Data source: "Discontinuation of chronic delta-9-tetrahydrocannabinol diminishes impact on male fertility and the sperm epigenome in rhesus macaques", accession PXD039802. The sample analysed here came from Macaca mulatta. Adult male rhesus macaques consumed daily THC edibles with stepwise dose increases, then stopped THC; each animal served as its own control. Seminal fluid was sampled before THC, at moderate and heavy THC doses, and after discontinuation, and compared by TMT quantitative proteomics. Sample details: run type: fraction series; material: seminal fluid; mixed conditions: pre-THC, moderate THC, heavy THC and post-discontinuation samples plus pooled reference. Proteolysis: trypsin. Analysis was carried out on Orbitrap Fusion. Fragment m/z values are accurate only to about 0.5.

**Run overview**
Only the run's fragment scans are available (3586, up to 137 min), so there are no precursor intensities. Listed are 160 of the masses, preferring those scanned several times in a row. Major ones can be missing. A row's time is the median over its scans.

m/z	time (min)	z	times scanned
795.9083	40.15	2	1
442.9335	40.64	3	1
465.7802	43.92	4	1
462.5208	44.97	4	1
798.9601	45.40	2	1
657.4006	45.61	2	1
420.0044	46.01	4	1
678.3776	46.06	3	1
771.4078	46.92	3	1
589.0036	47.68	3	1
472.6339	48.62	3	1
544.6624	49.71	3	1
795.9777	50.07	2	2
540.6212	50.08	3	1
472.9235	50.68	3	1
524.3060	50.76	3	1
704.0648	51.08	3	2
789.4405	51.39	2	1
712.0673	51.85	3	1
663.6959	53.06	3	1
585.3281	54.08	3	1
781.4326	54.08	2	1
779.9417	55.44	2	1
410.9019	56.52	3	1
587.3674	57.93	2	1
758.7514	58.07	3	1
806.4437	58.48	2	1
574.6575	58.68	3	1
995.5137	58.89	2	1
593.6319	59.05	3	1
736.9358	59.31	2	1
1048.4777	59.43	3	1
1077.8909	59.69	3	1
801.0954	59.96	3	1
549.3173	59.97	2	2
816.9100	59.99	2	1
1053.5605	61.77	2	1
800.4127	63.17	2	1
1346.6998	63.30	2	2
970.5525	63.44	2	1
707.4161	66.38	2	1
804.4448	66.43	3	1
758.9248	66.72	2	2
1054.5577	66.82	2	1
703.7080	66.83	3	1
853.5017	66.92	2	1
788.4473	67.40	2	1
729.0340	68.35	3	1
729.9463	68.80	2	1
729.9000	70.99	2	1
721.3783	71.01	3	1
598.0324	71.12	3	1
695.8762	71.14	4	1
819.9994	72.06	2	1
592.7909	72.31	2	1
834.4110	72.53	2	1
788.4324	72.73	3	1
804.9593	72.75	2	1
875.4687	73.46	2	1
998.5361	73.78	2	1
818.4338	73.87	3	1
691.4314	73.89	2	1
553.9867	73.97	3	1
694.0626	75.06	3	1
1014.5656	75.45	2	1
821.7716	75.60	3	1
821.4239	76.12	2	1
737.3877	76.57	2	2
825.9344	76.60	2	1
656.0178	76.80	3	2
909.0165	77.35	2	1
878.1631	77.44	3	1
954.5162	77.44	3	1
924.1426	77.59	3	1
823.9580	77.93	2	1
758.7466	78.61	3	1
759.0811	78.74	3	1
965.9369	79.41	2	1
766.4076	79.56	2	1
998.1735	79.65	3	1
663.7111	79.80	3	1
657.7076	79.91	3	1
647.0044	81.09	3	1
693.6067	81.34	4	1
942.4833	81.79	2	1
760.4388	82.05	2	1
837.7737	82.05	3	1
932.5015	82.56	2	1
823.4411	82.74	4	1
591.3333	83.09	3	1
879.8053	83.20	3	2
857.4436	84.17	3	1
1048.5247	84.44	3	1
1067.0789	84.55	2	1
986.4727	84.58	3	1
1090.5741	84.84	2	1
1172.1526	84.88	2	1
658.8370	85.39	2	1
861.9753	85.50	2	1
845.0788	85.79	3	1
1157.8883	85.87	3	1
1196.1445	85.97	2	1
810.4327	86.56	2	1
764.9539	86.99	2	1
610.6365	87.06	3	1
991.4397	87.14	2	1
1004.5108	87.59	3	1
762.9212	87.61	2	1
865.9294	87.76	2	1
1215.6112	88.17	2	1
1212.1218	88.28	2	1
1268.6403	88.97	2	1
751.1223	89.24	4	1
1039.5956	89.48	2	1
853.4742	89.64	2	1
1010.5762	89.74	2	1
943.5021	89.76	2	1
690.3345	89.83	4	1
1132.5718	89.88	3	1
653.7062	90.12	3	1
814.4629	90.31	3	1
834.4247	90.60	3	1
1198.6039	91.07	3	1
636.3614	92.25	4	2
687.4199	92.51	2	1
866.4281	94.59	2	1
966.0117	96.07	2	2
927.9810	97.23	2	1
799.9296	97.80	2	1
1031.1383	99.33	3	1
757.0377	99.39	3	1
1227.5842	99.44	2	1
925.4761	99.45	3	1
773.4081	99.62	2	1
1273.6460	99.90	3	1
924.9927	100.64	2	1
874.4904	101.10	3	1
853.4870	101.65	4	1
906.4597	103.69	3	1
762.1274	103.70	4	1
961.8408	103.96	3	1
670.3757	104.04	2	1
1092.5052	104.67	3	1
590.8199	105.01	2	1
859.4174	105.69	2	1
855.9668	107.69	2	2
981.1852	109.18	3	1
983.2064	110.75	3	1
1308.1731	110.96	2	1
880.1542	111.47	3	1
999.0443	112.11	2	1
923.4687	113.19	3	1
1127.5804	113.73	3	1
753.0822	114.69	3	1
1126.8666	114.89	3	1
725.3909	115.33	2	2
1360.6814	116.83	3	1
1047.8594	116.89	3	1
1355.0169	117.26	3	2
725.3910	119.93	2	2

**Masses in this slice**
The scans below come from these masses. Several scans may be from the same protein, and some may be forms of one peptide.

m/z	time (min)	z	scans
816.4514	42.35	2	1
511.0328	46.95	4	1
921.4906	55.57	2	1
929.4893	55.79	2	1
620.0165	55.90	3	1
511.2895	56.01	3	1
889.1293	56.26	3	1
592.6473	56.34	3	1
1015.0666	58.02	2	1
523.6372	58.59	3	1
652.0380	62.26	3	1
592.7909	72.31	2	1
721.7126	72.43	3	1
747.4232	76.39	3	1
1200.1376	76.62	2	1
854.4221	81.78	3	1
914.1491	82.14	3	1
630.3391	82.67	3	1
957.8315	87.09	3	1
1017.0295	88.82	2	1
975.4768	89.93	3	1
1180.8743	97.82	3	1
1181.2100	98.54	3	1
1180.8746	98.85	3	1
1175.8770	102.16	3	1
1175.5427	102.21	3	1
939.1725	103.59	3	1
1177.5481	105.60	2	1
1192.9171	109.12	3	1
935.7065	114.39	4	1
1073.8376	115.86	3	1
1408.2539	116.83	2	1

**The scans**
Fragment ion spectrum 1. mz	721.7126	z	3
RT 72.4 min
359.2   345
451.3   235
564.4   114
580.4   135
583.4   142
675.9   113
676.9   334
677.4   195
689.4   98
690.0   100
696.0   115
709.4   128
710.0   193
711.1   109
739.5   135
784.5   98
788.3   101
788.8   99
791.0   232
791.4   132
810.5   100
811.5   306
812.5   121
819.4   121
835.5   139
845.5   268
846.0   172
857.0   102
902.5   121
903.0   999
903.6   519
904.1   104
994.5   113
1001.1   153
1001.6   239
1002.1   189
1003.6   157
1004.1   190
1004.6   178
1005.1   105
Sequence: [TMTpro]-YDLDFK[TMTpro]SPDDPSR (confidence 0.85) or none of these (confidence 0.15)
Source protein: phosphopyruvate hydratase (ENO1, A0A5F8A477)
Interpreted peaks:
359.2,y3
583.4,b2
676.9,y9++
696.0,b6++
739.5,b7++
788.3,b8++
791.0,y11++
811.5,b4
812.5,b4 13C
845.5,b9++
903.0,b10++

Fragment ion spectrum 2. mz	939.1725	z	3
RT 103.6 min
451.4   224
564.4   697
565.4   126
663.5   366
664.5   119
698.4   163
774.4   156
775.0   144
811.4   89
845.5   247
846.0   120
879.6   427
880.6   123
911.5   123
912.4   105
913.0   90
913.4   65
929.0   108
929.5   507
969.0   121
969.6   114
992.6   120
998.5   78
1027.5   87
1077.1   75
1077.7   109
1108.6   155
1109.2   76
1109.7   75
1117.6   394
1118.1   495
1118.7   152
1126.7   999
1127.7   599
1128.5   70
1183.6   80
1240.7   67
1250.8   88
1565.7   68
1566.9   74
Sequence: [TMTpro]-AFC[Carbamidomethyl]DLSQPQTLEELN[Deamidated]TVLK[TMTpro] (confidence 0.95)
Source protein: Lactoperoxidase (LPO, F7BAC5)
Interpreted peaks:
451.4,y1
564.4,y2
565.4,y2 13C
663.5,y3
664.5,y3 13C
774.4,b11-H2O++
845.5,y12++
879.6,y5
880.6,y5 13C
911.5,b5
969.0,b14++
992.6,y6
998.5,b6
1077.1,b16++
1108.6,b7-H2O
1117.6,b17-H2O++
1126.7,b17++ or b7
1250.8,y8
1565.7,b11
1566.9,b11 13C

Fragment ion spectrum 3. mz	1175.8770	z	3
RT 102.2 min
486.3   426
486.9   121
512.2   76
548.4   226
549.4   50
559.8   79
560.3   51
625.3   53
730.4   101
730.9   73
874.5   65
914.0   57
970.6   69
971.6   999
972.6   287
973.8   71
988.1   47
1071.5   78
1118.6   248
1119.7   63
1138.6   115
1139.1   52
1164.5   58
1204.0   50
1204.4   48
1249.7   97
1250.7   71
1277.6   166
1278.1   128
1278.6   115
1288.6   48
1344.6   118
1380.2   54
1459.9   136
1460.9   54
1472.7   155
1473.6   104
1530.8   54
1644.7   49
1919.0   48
Sequence: [TMTpro]-AQC[Carbamidomethyl]DEYC[Carbamidomethyl]IQGDNC[Carbamidomethyl]FPIMFPPNDPK[TMTpro] as its M+1 isotope (confidence 0.70) or [TMTpro]-AQC[Carbamidomethyl]DEYC[Carbamidomethyl]IQGDN[Deamidated]C[Carbamidomethyl]FPIMFPPNDPK[TMTpro] (confidence 0.10) or none of these (confidence 0.20)
Source protein: Lactoperoxidase (LPO, F7BAC5)
Interpreted peaks, assuming the first:
486.3,b2-H2O or y6++
548.4,y2
549.4,y2 13C
559.8,y7++
625.3,y8++
730.4,y10++
874.5,y5
971.6,y6
972.6,y6 13C
1071.5,b6
1118.6,y7
1119.7,y7 13C
1138.6,b16++ or y17-H2O++
1204.0,b17++
1249.7,y8
1250.7,y8 13C
1277.6,b18++
1344.6,b8
1459.9,y10
1460.9,y10 13C
1472.7,b9
1473.6,b9 13C
1644.7,b11

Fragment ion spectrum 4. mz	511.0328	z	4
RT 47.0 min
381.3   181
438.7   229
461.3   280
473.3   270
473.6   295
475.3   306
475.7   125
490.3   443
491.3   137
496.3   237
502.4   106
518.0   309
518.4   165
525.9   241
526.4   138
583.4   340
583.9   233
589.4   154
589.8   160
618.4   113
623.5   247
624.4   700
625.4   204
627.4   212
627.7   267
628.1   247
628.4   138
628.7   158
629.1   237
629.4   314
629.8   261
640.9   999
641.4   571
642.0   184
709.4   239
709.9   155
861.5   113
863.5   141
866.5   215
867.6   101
Sequence: [TMTpro]-GVYHDDK[TMTpro]QPAFR (confidence 0.99)
Source protein: Glucoside xylosyltransferase 1 (YAF2, A0A5F7ZCK4)
Interpreted peaks:
381.3,b4++
438.7,b5++
461.3,b2
473.3,y4-NH3 or y9+++
475.3,b7+++
490.3,y4
491.3,y4 13C
496.3,b6++
518.0,b8+++
525.9,y6++
583.4,y7++
618.4,y5
624.4,b3
625.4,b3 13C
640.9,y8++
709.4,y9++

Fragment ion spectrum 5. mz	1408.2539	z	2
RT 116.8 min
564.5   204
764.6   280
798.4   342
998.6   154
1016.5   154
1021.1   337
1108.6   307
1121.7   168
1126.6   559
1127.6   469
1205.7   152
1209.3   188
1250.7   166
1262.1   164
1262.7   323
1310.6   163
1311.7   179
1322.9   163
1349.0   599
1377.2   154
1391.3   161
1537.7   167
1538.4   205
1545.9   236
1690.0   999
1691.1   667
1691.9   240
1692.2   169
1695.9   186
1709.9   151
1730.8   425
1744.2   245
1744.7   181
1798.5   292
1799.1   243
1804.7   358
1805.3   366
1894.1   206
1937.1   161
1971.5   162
Same neutral mass as scan 2, at another charge, but 13 min later. Recurring here: that scan's b6, y2 and y8.
Sequence: [TMTpro]-AFC[Carbamidomethyl]DLSQPQTLEELN[Deamidated]TVLK[TMTpro] (confidence 0.90)
Source protein: Lactoperoxidase (LPO, F7BAC5)
Interpreted peaks:
564.5,y2
764.6,y4
798.4,b4
998.6,b6
1108.6,b7-H2O
1121.7,y7
1126.6,b7
1127.6,b7 13C
1205.7,b8-H2O
1250.7,y8
1690.0,y12
1691.1,y12 13C
1937.1,b14

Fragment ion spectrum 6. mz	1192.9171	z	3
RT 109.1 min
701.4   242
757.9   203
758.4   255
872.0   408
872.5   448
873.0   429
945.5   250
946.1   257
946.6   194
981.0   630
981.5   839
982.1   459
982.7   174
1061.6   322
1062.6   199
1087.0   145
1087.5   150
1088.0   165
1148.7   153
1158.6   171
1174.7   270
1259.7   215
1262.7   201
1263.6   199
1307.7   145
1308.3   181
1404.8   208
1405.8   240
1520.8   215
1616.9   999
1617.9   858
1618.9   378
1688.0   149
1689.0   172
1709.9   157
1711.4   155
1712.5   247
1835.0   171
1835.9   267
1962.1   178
Sequence: [TMTpro]-MQWGQIVDHDLDFAPDTELGSSEYSK[TMTpro] (confidence 0.90)
Source protein: Lactoperoxidase (LPO, F7BAC5)
Interpreted peaks:
701.4,y3
757.9,b10++
872.0,b12++
945.5,b13++
981.0,b14++
1061.6,y7
1062.6,y7 13C
1087.0,b16++
1174.7,y8
1262.7,b8
1263.6,b8 13C
1404.8,y10
1616.9,y12
1617.9,y12 13C
1688.0,y13
1689.0,y13 13C
1835.0,y14

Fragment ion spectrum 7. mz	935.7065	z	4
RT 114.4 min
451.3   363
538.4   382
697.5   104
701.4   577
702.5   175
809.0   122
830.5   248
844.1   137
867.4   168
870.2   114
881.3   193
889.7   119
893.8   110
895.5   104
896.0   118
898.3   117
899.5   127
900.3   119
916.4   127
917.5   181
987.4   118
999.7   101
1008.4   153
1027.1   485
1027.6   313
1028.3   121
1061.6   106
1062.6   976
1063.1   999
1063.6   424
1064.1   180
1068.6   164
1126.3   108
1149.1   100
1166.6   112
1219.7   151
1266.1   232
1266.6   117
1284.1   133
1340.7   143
Compared with scan 6, this peptide measures about 163.07 Da heavier. The peaks in common include that scan's y3 and y7. Moved by the same mass, divided by the ion's charge: that scan's b13++ to 1027.1 (b14++ here), b14++ to 1062.6 (b15++ here).
Sequence: [TMTpro]-FM[Oxidation]QWGQIVDHDLDFAPDTELGSSEYSK[TMTpro] (confidence 0.90)
Source protein: Lactoperoxidase (LPO, F7BAC5)
Interpreted peaks:
451.3,y1
538.4,y2
701.4,y3
702.5,y3 13C
809.0,y12++
830.5,y4
844.1,y20+++ or y13++
895.5,b4-H2O
896.0,b12++
899.5,y5-H2O
917.5,y5
1027.1,b14++
1061.6,y7
1062.6,b15++
1149.1,y18-H2O++

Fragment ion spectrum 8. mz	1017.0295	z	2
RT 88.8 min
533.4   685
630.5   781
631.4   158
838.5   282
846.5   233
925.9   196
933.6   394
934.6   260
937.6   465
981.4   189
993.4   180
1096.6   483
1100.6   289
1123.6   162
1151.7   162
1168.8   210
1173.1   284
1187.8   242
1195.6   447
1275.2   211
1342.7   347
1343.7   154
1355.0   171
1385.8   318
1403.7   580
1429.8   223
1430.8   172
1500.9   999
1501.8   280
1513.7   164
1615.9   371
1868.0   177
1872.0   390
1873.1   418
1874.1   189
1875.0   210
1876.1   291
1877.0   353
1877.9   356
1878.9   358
Sequence: [TMTpro]-LDASFVYSSEPSLASR (confidence 0.99)
Source protein: Lactoperoxidase (LPO, F7BAC5)
Interpreted peaks:
533.4,y5 or b2
630.5,y6
631.4,y6 13C
838.5,b5
846.5,y8
933.6,y9
934.6,y9 13C
937.6,b6
1096.6,y10
1100.6,b7
1187.8,b8
1195.6,y11
1342.7,y12
1343.7,y12 13C
1385.8,b10-H2O
1403.7,b10
1429.8,y13
1430.8,y13 13C
1500.9,y14 or b11
1615.9,y15

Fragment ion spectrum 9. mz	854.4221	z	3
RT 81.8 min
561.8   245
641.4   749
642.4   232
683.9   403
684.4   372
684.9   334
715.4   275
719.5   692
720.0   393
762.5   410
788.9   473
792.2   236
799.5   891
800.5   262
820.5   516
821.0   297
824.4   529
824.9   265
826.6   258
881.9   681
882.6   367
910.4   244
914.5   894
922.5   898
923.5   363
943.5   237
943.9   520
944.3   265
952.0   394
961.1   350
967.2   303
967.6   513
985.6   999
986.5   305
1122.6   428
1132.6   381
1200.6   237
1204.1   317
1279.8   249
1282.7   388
Sequence: [TMTpro]-GTEGLC[Carbamidomethyl]PLFC[Carbamidomethyl]HADGTPLGAGAR (confidence 0.90)
Source protein: Gamma-glutamyltransferase 6 (GGT6, F6U6A4)
Interpreted peaks:
561.8,y12++
641.4,y7
642.4,y7 13C
715.4,y14++
762.5,b5
788.9,b11++
799.5,y9
800.5,y9 13C
820.5,y16++
824.4,b12++
881.9,b13++
910.4,b14++
914.5,y10
922.5,b6
923.5,b6 13C
961.1,b15++
985.6,y19++ or y11
1122.6,y12
1132.6,b8
1279.8,b9
1282.7,y13

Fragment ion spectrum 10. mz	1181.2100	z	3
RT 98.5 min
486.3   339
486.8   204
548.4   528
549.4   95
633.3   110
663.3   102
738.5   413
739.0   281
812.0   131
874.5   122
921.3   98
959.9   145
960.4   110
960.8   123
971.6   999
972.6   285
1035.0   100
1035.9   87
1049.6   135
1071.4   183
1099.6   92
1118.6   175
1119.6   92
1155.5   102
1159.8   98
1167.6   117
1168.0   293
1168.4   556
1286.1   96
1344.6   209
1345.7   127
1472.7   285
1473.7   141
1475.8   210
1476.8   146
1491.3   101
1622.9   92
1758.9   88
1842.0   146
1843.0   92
Sequence: [TMTpro]-AQC[Carbamidomethyl]DEYC[Carbamidomethyl]IQGDNC[Carbamidomethyl]FPIM[Oxidation]FPPNDPK[TMTpro] as its M+1 isotope (confidence 0.80) or [TMTpro]-AQC[Carbamidomethyl]DEYC[Carbamidomethyl]IQ[Deamidated]GDNC[Carbamidomethyl]FPIM[Oxidation]FPPNDPK[TMTpro] (confidence 0.05) or none of these (confidence 0.15)
Source protein: Lactoperoxidase (LPO, F7BAC5)
Interpreted peaks, assuming the first:
486.3,b2-H2O or y6++
548.4,y2
549.4,y2 13C
633.3,y8++
663.3,y3
738.5,y10++
812.0,y11++
874.5,y5
959.9,b13++
971.6,y6
972.6,y6 13C
1035.0,y15++
1071.4,b6
1118.6,y7
1119.6,y7 13C
1155.5,y17++
1344.6,b8
1345.7,b8 13C
1472.7,b9
1473.7,b9 13C
1475.8,y10
1476.8,y10 13C
1622.9,y11
1758.9,b12

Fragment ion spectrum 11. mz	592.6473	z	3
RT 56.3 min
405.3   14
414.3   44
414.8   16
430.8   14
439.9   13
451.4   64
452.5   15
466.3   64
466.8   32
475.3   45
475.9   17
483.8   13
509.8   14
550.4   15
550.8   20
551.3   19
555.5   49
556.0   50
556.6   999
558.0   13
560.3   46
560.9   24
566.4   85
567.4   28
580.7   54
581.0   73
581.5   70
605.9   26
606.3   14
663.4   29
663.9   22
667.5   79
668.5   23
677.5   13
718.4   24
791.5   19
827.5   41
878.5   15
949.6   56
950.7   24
Sequence: [TMTpro]-VC[Carbamidomethyl]LNSAC[Carbamidomethyl]TDK[TMTpro] (confidence 0.99)
Source protein: Uncharacterized protein (LOC709999, A0A1D5R6E7)
Interpreted peaks:
414.3,y4++
451.4,y1
452.5,y1 13C
466.3,b6-H2O++
475.3,b6++
555.5,b7++
566.4,y2
567.4,y2 13C
605.9,b8++
663.4,b9++
667.5,y3
668.5,y3 13C
827.5,y4
878.5,b5
949.6,b6
950.7,b6 13C

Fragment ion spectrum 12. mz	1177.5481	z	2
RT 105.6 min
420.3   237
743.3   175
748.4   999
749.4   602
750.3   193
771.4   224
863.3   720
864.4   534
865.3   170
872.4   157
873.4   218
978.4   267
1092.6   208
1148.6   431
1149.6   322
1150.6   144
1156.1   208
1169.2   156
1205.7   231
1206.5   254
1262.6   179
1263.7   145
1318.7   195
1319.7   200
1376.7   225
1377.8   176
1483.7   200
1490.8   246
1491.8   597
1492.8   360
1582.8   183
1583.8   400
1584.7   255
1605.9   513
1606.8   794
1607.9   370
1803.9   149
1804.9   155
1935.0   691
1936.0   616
Sequence: none found

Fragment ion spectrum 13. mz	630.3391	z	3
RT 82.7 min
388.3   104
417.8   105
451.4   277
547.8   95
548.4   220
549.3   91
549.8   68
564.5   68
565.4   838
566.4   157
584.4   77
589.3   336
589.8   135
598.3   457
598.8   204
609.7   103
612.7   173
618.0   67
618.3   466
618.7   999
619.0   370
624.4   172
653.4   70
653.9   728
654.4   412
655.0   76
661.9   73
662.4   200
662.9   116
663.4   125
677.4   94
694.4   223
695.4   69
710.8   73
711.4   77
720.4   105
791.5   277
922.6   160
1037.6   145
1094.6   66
Sequence: [TMTpro]-LMIEMDGTENK[TMTpro] (confidence 0.99)
Source protein: phosphopyruvate hydratase (ENO1, A0A5F8A477)
Interpreted peaks:
417.8,y5-H2O++
451.4,y1
547.8,b7++
549.8,y7++
565.4,y2
566.4,y2 13C
589.3,b8-H2O++
598.3,b8++
624.4,prec-H2O+++
653.9,b9-H2O++
661.9,y9-H2O++
662.4,b3
662.9,b9++
677.4,y3-NH3
694.4,y3
695.4,y3 13C
710.8,b10-H2O++
791.5,b4
922.6,b5
1037.6,b6
1094.6,b7

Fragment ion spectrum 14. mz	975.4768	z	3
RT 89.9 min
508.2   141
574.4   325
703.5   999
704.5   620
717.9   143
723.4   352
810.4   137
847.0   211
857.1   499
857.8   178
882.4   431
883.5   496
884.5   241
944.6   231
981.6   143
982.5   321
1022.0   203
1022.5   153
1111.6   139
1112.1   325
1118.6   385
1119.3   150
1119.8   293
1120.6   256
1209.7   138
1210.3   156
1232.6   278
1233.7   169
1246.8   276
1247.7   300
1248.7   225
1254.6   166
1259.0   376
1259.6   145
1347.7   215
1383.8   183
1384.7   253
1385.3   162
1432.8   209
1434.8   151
Sequence: [TMTpro]-LGVEPSDDDC[Carbamidomethyl]VSVQ[Deamidated]HVC[Carbamidomethyl]TIVSFR (confidence 0.75) or none of these (confidence 0.25)
Source protein: hexokinase (EGK_19775, G7N2A3), if the peptide is right
Interpreted peaks:
508.2,y4
574.4,b3
703.5,b4
847.0,y14++
882.4,y7
981.6,y8
1022.0,b16++
1111.6,y19++
1118.6,y9
1232.6,b9
1233.7,b9 13C
1247.7,y10
1248.7,y10 13C
1259.0,b20++

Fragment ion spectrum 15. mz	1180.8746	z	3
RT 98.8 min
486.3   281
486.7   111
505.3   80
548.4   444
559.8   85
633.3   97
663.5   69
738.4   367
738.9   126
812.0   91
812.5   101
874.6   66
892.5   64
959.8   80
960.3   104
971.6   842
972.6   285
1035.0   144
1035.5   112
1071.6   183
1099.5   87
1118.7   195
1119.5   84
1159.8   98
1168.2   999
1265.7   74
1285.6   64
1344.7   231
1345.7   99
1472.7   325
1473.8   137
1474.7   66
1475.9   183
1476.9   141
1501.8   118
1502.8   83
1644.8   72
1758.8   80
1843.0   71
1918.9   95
Sequence: [TMTpro]-AQC[Carbamidomethyl]DEYC[Carbamidomethyl]IQGDNC[Carbamidomethyl]FPIM[Oxidation]FPPNDPK[TMTpro] (confidence 0.99)
Source protein: Lactoperoxidase (LPO, F7BAC5)
Interpreted peaks:
486.3,b2-H2O or y6++
548.4,y2
559.8,y7++
633.3,y8++
663.5,y3
738.4,y10++
812.0,y11++
874.6,y5
960.3,b13++
971.6,y6
972.6,y6 13C
1035.0,y15++
1071.6,b6
1118.7,y7
1119.5,y7 13C
1265.7,y8
1285.6,b18++
1344.7,b8
1345.7,b8 13C
1472.7,b9
1473.8,b9 13C
1475.9,y10
1476.9,y10 13C
1501.8,a10
1644.8,b11
1758.8,b12
1918.9,b13

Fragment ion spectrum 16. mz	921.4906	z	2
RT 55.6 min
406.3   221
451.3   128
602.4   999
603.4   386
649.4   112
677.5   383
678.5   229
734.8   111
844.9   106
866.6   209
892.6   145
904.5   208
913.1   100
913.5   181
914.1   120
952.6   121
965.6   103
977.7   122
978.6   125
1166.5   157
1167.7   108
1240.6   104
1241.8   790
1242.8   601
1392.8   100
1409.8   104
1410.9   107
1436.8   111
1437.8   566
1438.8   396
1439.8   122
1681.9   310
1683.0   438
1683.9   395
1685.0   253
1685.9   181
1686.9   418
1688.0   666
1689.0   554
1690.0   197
Sequence: [TMTpro]-TPVMSAC[Carbamidomethyl]NPEK[TMTpro] (confidence 0.90)
Source protein: Uncharacterized protein (LOC709999, A0A1D5R6E7)
Interpreted peaks:
406.3,b1
451.3,y1
602.4,b3
603.4,b3 13C
677.5,y3
1240.6,y8
1436.8,y10

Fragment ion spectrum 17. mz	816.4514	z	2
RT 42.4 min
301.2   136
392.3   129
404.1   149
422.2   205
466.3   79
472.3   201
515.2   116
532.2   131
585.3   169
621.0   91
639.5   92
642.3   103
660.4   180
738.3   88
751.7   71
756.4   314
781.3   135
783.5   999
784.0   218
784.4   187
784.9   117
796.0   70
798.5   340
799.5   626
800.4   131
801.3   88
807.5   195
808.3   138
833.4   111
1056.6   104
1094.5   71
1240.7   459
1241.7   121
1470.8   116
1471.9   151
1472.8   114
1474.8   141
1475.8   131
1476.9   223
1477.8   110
Sequence: [TMTpro]-SPSGTVC[Carbamidomethyl]TSK[TMTpro] (confidence 0.98)
Source protein: Transmembrane protease serine 2 (TMPRSS2, A0A5F7ZUD4)
Interpreted peaks:
392.3,b1
621.0,y9++
639.5,y3
799.5,y4
800.4,y4 13C
807.5,prec-H2O++
833.4,b6
1056.6,y7
1094.5,b8
1240.7,y9
1241.7,y9 13C

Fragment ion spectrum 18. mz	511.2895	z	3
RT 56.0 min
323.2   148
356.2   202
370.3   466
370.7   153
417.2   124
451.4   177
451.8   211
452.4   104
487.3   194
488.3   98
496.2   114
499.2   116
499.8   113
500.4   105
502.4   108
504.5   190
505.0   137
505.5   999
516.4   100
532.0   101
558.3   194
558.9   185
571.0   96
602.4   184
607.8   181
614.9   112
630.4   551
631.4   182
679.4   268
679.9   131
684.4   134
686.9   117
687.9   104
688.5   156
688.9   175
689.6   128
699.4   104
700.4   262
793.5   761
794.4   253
Sequence: [TMTpro]-SLPHYNVIER (confidence 0.99)
Source protein: Hexosyltransferase (B3GALNT1, F6UCJ0)
Interpreted peaks:
370.3,b4++
417.2,y3
451.8,b5++
516.4,y4
558.3,b7++
571.0,y9++
602.4,b3
614.9,b8++
630.4,y5
631.4,y5 13C
679.4,b9++
793.5,y6
794.4,y6 13C

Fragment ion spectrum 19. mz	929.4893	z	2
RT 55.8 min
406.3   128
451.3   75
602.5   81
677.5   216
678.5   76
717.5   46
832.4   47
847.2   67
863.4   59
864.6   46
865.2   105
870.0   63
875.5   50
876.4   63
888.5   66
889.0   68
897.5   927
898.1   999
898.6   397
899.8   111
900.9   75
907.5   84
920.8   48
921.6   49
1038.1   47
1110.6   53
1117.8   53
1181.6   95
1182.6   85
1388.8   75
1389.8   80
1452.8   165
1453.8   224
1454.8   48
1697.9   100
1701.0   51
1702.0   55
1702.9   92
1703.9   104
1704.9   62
Relative to scan 16, this peptide measures about 16.00 Da heavier. Recurring here: that scan's b1, b3, y1 and y3. Shifted by that mass: scan 16's y10 to 1452.8.
Sequence: [TMTpro]-TPVM[Oxidation]SAC[Carbamidomethyl]NPEK[TMTpro] (confidence 0.99)
Source protein: Uncharacterized protein (LOC709999, A0A1D5R6E7)
Interpreted peaks:
406.3,b1
451.3,y1
602.5,b3
677.5,y3
907.5,b6
1181.6,b8
1182.6,b8 13C
1389.8,b10-H2O
1452.8,y10

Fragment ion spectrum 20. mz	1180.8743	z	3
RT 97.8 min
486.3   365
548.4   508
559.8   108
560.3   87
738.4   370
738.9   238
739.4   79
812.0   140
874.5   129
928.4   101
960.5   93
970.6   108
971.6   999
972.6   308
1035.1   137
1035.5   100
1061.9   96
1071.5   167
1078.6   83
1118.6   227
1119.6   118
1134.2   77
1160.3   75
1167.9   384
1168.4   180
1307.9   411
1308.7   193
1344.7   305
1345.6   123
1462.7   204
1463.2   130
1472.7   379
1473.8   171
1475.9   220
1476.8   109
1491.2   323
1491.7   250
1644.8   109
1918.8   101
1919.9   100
Same precursor as scan 15. Recurring here: that scan's y5, y6, y7, y7++, y10, y10++, y11++ and y15++.
Sequence: [TMTpro]-AQC[Carbamidomethyl]DEYC[Carbamidomethyl]IQGDNC[Carbamidomethyl]FPIM[Oxidation]FPPNDPK[TMTpro] (confidence 0.90)
Source protein: Lactoperoxidase (LPO, F7BAC5)
Interpreted peaks:
486.3,y6++ or b2-H2O
548.4,y2
559.8,y7++
738.4,y10++
812.0,y11++
874.5,y5
971.6,y6
972.6,y6 13C
1035.1,y15++
1071.5,b6
1118.6,y7
1119.6,y7 13C
1344.7,b8
1345.6,b8 13C
1472.7,b9
1473.8,b9 13C
1475.9,y10
1476.8,y10 13C
1644.8,b11
1918.8,b13
1919.9,b13 13C

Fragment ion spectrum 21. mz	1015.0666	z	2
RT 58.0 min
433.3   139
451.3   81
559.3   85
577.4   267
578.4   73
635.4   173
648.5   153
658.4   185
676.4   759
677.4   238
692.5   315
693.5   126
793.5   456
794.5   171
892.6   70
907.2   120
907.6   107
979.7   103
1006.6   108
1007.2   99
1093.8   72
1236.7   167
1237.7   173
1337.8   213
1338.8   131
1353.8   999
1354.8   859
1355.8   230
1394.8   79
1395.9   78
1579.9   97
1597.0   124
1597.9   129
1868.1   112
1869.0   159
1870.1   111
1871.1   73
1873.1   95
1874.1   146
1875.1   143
Sequence: [TMTpro]-QGSVPYNSVTGPSK[TMTpro] (confidence 0.99)
Source protein: Sialate O-acetylesterase (EGK_07044, G7NCV8)
Interpreted peaks:
433.3,b1
451.3,y1
559.3,b3-H2O
577.4,b3
578.4,b3 13C
635.4,y3
648.5,a4
658.4,b4-H2O
676.4,b4
692.5,y4
693.5,y4 13C
793.5,y5
794.5,y5 13C
892.6,y6
979.7,y7
1093.8,y8
1236.7,b9
1337.8,b10
1338.8,b10 13C
1353.8,y10
1354.8,y10 13C
1394.8,b11
1395.9,b11 13C
1579.9,y13-NH3
1597.0,y13
1597.9,y13 13C

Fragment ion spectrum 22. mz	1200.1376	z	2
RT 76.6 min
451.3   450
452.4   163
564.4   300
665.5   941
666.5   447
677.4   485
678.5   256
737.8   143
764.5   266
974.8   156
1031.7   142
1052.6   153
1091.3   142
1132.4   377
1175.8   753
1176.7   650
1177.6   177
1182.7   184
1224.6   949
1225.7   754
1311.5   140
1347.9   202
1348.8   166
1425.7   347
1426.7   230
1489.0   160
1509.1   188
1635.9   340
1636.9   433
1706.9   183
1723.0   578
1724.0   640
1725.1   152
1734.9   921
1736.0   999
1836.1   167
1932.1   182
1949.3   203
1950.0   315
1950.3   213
Sequence: [TMTpro]-GTVDSC[Carbamidomethyl]QGDSGGPLVTLK[TMTpro] (confidence 0.99)
Source protein: Transmembrane protease serine 2 (TMPRSS2, A0A5F7ZUD4)
Interpreted peaks:
451.3,y1
452.4,y1 13C
564.4,y2
665.5,y3
666.5,y3 13C
677.4,b4
678.5,b4 13C
764.5,y4 or b5
974.8,y6
1031.7,y7
1052.6,b7
1175.8,y9
1176.7,y9 13C
1224.6,b9
1225.7,b9 13C
1311.5,b10
1347.9,y11
1348.8,y11 13C
1425.7,b12
1426.7,b12 13C
1635.9,y13
1706.9,a15
1723.0,y14
1724.0,y14 13C
1734.9,b15
1736.0,b15 13C
1836.1,b16
1932.1,b17-NH3

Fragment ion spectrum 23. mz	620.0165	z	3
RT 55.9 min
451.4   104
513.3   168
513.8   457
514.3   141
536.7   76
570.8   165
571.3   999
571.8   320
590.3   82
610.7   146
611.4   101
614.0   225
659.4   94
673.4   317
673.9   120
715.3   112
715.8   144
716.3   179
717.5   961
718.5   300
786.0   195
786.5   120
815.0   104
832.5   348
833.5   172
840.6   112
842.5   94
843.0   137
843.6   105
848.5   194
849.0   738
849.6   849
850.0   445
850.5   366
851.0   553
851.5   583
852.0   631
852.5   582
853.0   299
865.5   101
Sequence: [TMTpro]-K[TMTpro]SSDDGFPQIR (confidence 0.95)
Source protein: Sialate O-acetylesterase (EGK_07044, G7NCV8)
Interpreted peaks:
513.3,y4
513.8,b4++
571.3,b5++
673.4,b7++
717.5,y6
718.5,y6 13C
786.0,b9++
832.5,y7
833.5,y7 13C
842.5,b10++

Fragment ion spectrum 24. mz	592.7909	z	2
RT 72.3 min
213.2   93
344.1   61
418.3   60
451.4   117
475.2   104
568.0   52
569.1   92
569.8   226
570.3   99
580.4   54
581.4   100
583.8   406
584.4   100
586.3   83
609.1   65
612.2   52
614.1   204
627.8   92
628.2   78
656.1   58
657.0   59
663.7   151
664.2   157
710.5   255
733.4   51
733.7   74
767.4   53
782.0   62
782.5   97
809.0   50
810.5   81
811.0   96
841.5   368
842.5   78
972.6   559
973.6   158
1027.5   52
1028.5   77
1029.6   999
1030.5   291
Sequence: [TMTpro]-IYEMMGH (confidence 0.99)
Source protein: Hexosyltransferase (B3GALNT1, F6UCJ0)
Interpreted peaks:
213.2,y2
344.1,y3
418.3,b1
475.2,y4
581.4,b2
583.8,prec-H2O++
586.3,y5-H2O
710.5,b3
767.4,y6
841.5,b4
842.5,b4 13C
972.6,b5
973.6,b5 13C
1029.6,b6
1030.5,b6 13C

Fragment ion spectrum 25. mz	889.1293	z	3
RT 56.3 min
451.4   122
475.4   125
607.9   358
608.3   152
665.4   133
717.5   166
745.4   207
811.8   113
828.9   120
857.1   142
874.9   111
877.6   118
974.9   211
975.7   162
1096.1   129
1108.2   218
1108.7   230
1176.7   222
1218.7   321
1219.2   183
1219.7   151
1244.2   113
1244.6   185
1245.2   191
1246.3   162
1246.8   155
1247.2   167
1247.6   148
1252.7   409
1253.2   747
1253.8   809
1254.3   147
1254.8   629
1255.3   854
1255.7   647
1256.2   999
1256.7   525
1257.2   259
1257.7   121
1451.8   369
Sequence: [TMTpro]-GILESNEEC[Carbamidomethyl]DC[Carbamidomethyl]GNK[TMTpro]K[TMTpro] (confidence 0.99)
Source protein: ADAM metallopeptidase domain 18 (ADAM18, F7H3F8)
Interpreted peaks:
451.4,y1
475.4,b2
607.9,y5++
665.4,y6++
717.5,b4
745.4,y7++
874.9,y9++
974.9,y11++
1096.1,y13++
1108.2,b14++
1176.7,b8
1451.8,b10

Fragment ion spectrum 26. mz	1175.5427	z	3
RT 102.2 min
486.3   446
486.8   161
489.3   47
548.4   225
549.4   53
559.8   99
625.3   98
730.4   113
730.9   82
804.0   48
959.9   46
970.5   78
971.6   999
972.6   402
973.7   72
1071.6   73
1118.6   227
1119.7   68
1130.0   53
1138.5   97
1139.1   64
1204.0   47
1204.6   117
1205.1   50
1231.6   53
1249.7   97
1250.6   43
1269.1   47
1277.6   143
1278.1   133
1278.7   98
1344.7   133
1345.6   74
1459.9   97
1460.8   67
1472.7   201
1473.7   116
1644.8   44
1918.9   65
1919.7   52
Compared with scan 20, this peptide measures about 15.99 Da lighter. The peaks in common include that scan's b8, b9, b11, b13, y2, y6, y7 and y7++. Moved by the same mass, divided by the ion's charge: scan 20's y10 to 1459.9, y10++ to 730.4, y11++ to 804.0.
Sequence: [TMTpro]-AQC[Carbamidomethyl]DEYC[Carbamidomethyl]IQGDNC[Carbamidomethyl]FPIMFPPNDPK[TMTpro] (confidence 0.90)
Source protein: Lactoperoxidase (LPO, F7BAC5)
Interpreted peaks:
486.3,b2-H2O or y6++
548.4,y2
549.4,y2 13C
559.8,y7++
625.3,y8++
730.4,y10++
804.0,y11++
959.9,b13++
971.6,y6
972.6,y6 13C
1071.6,b6
1118.6,y7
1119.7,y7 13C
1138.5,b16++
1204.0,b17++
1231.6,b7
1249.7,y8
1250.6,y8 13C
1277.6,b18++
1344.7,b8
1345.6,b8 13C
1459.9,y10
1460.8,y10 13C
1472.7,b9
1473.7,b9 13C
1644.8,b11
1918.9,b13
1919.7,b13 13C

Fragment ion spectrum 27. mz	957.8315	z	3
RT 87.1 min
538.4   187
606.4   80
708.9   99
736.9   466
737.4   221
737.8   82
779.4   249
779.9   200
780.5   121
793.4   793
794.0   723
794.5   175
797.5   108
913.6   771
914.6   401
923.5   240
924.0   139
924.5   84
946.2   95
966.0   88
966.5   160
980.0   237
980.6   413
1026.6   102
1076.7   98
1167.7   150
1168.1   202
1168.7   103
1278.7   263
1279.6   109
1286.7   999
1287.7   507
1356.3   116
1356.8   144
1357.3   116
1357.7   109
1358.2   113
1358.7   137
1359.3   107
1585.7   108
Sequence: [TMTpro]-MAVNQEVSDHGLPYLPYDSK[TMTpro] (confidence 0.90)
Source protein: Lactoperoxidase (LPO, F7BAC5)
Interpreted peaks:
538.4,y2
606.4,b3
736.9,b11++
793.4,b12++
797.5,y11++
913.6,y5
914.6,y5 13C
923.5,b14++
980.0,b15++
1026.6,y6
1076.7,b7 or y16++
1167.7,b18++
1278.7,b9
1279.6,b9 13C
1286.7,y8
1287.7,y8 13C
1585.7,b12

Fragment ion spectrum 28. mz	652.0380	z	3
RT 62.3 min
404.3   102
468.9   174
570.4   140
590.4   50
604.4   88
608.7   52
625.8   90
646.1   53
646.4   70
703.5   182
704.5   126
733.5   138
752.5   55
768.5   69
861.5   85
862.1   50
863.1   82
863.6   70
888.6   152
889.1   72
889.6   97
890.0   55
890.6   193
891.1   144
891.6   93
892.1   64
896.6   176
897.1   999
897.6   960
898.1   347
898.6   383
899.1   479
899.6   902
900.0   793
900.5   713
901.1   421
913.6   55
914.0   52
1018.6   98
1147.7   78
Sequence: [TMTpro]-NGQVWEESLK[TMTpro]R (confidence 0.90)
Source protein: Lactoperoxidase (LPO, F7BAC5)
Interpreted peaks:
404.3,y4++
468.9,y5++
590.4,y2-NH3
604.4,b3
646.4,prec-H2O+++
703.5,b4
768.5,y10++
890.6,b10++
1018.6,b6
1147.7,b7

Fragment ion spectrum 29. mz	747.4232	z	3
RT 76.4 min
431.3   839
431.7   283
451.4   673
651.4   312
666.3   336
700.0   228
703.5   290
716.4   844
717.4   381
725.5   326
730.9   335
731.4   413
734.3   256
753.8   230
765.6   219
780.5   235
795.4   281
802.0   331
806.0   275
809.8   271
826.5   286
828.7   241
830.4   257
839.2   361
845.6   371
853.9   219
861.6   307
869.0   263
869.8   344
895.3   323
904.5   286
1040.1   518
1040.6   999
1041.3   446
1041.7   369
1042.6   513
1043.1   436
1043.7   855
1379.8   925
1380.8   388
Sequence: [TMTpro]-TAIRN[Deamidated]GQVWEESLK[TMTpro] (confidence 0.45) or [TMTpro]-TAIR[Deamidated]NGQVWEESLK[TMTpro] (confidence 0.10) or none of these (confidence 0.45)
Source protein: Lactoperoxidase (LPO, F7BAC5), if the peptide is right
Interpreted peaks, assuming the first:
431.3,b5++
451.4,y1
651.4,y3
666.3,b9++
730.9,b10++
780.5,y4
795.4,b11++
830.4,b12-H2O++ or b12-NH3++
839.2,b12++
861.6,b5
1379.8,y9
1380.8,y9 13C

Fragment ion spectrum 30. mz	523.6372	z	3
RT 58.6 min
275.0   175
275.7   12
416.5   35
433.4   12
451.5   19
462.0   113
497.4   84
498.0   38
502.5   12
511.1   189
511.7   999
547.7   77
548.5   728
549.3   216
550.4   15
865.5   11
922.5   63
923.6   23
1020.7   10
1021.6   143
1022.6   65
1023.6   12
Sequence: [TMTpro]-SLEAC[Carbamidomethyl]GVPK[TMTpro] (confidence 0.99)
Source protein: Sialate O-acetylesterase (EGK_07044, G7NCV8)
Interpreted peaks:
275.0,y2++
462.0,b6++
511.7,b7++
548.5,y2
549.3,y2 13C
865.5,b5
922.5,b6
923.6,b6 13C
1021.6,b7
1022.6,b7 13C

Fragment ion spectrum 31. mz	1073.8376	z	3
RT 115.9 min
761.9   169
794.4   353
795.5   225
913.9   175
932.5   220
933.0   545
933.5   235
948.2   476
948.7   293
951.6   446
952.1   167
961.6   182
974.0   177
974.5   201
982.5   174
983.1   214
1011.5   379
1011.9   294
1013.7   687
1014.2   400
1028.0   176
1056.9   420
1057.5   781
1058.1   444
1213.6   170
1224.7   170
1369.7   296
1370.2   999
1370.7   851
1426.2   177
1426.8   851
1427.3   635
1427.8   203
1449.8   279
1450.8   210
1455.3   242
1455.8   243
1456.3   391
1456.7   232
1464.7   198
Sequence: no confident match

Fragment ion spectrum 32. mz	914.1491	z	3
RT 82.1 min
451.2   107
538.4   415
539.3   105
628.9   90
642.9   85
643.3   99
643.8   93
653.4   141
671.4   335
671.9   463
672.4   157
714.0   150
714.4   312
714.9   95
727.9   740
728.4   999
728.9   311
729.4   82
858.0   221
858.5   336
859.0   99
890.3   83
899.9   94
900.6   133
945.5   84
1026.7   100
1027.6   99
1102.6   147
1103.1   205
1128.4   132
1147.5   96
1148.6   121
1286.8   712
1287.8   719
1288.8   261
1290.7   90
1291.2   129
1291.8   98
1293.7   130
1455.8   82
Compared with scan 27, this peptide measures about 131.05 Da lighter. Recurring here: that scan's y2, y6 and y8. Moved by the same mass, divided by the ion's charge: that scan's b9 to 1147.5 (b8 here), b11++ to 671.4 (b10++ here), b12++ to 728.4 (b11++ here), b14++ to 858.0 (b13++ here).
Sequence: [TMTpro]-AVNQEVSDHGLPYLPYDSK[TMTpro] (confidence 0.99)
Source protein: Lactoperoxidase (LPO, F7BAC5)
Interpreted peaks:
451.2,y1
538.4,y2
539.3,y2 13C
643.3,b9++
643.8,y8++
653.4,y3
671.4,b10++
728.4,b11++
858.0,b13++
945.5,b6
1026.7,y6
1147.5,b8
1286.8,y8
1287.8,y8 13C

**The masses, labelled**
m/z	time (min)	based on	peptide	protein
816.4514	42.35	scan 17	[TMTpro]-SPSGTVC[Carbamidomethyl]TSK[TMTpro]	TMPRSS2
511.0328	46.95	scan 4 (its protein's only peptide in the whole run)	[TMTpro]-GVYHDDK[TMTpro]QPAFR	YAF2 (rests on one peptide)
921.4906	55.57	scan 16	[TMTpro]-TPVMSAC[Carbamidomethyl]NPEK[TMTpro]	Uncharacterized protein (A0A1D5R6E7)
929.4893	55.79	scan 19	[TMTpro]-TPVM[Oxidation]SAC[Carbamidomethyl]NPEK[TMTpro]	Uncharacterized protein (A0A1D5R6E7)
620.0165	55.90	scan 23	[TMTpro]-K[TMTpro]SSDDGFPQIR	Sialate O-acetylesterase (G7NCV8)
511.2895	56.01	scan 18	[TMTpro]-SLPHYNVIER	B3GALNT1
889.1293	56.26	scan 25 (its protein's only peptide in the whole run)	[TMTpro]-GILESNEEC[Carbamidomethyl]DC[Carbamidomethyl]GNK[TMTpro]K[TMTpro]	ADAM18 (rests on one peptide)
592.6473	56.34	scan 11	[TMTpro]-VC[Carbamidomethyl]LNSAC[Carbamidomethyl]TDK[TMTpro]	Uncharacterized protein (A0A1D5R6E7)
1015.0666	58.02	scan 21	[TMTpro]-QGSVPYNSVTGPSK[TMTpro]	Sialate O-acetylesterase (G7NCV8)
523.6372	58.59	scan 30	[TMTpro]-SLEAC[Carbamidomethyl]GVPK[TMTpro]	Sialate O-acetylesterase (G7NCV8)
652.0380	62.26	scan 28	[TMTpro]-NGQVWEESLK[TMTpro]R	LPO
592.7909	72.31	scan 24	[TMTpro]-IYEMMGH	B3GALNT1
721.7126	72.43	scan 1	[TMTpro]-YDLDFK[TMTpro]SPDDPSR	ENO1
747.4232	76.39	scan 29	[TMTpro]-TAIRN[Deamidated]GQVWEESLK[TMTpro] (only a guess)	LPO, if the peptide is right
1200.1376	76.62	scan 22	[TMTpro]-GTVDSC[Carbamidomethyl]QGDSGGPLVTLK[TMTpro]	TMPRSS2
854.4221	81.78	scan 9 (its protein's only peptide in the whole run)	[TMTpro]-GTEGLC[Carbamidomethyl]PLFC[Carbamidomethyl]HADGTPLGAGAR	GGT6 (rests on one peptide)
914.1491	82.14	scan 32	[TMTpro]-AVNQEVSDHGLPYLPYDSK[TMTpro]	LPO
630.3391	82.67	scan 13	[TMTpro]-LMIEMDGTENK[TMTpro]	ENO1
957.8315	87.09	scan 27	[TMTpro]-MAVNQEVSDHGLPYLPYDSK[TMTpro]	LPO
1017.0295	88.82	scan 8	[TMTpro]-LDASFVYSSEPSLASR	LPO
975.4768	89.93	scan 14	[TMTpro]-LGVEPSDDDC[Carbamidomethyl]VSVQ[Deamidated]HVC[Carbamidomethyl]TIVSFR (uncertain)	hexokinase (G7N2A3), if the peptide is right
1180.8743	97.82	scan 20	[TMTpro]-AQC[Carbamidomethyl]DEYC[Carbamidomethyl]IQGDNC[Carbamidomethyl]FPIM[Oxidation]FPPNDPK[TMTpro]	LPO
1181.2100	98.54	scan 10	[TMTpro]-AQC[Carbamidomethyl]DEYC[Carbamidomethyl]IQGDNC[Carbamidomethyl]FPIM[Oxidation]FPPNDPK[TMTpro] as its M+1 isotope (uncertain)	LPO
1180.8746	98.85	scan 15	[TMTpro]-AQC[Carbamidomethyl]DEYC[Carbamidomethyl]IQGDNC[Carbamidomethyl]FPIM[Oxidation]FPPNDPK[TMTpro]	LPO
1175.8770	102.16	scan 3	[TMTpro]-AQC[Carbamidomethyl]DEYC[Carbamidomethyl]IQGDNC[Carbamidomethyl]FPIMFPPNDPK[TMTpro] as its M+1 isotope (modification uncertain)	LPO
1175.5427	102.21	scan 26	[TMTpro]-AQC[Carbamidomethyl]DEYC[Carbamidomethyl]IQGDNC[Carbamidomethyl]FPIMFPPNDPK[TMTpro]	LPO
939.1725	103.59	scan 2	[TMTpro]-AFC[Carbamidomethyl]DLSQPQTLEELN[Deamidated]TVLK[TMTpro]	LPO
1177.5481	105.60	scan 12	no label	-
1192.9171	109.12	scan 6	[TMTpro]-MQWGQIVDHDLDFAPDTELGSSEYSK[TMTpro]	LPO
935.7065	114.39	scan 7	[TMTpro]-FM[Oxidation]QWGQIVDHDLDFAPDTELGSSEYSK[TMTpro]	LPO
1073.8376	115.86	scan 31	no label	-
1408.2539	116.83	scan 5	[TMTpro]-AFC[Carbamidomethyl]DLSQPQTLEELN[Deamidated]TVLK[TMTpro]	LPO

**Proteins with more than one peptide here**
- Scans 1 and 13: 2 peptides of phosphopyruvate hydratase (ENO1, A0A5F8A477). These scans cover residues 93-103 and 257-269 of its 434 residues.
- Scans 2, 3, 5, 6, 7, 8, 10, 15, 20, 26, 27, 28 and 32: 8 peptides of Lactoperoxidase (LPO, F7BAC5). These scans cover residues 87-97, 217-267, 304-319, 330-349 and 571-589 of its 712 residues. Scan 29 may belong here too.
- Scans 11, 16 and 19: 2 peptides of Uncharacterized protein (LOC709999, A0A1D5R6E7). These scans cover residues 657-677 of its 831 residues.
- Scans 17 and 22: 2 peptides of Transmembrane protease serine 2 (TMPRSS2, A0A5F7ZUD4). These scans cover residues 104-113 and 465-482 of its 529 residues.
- Scans 18 and 24: 2 peptides of Hexosyltransferase (B3GALNT1, F6UCJ0). These scans cover residues 37-46 and 253-259 of its 331 residues.
- Scans 21, 23 and 30: 3 peptides of Sialate O-acetylesterase (EGK_07044, G7NCV8). These scans cover residues 283-305 and 382-392 of its 575 residues.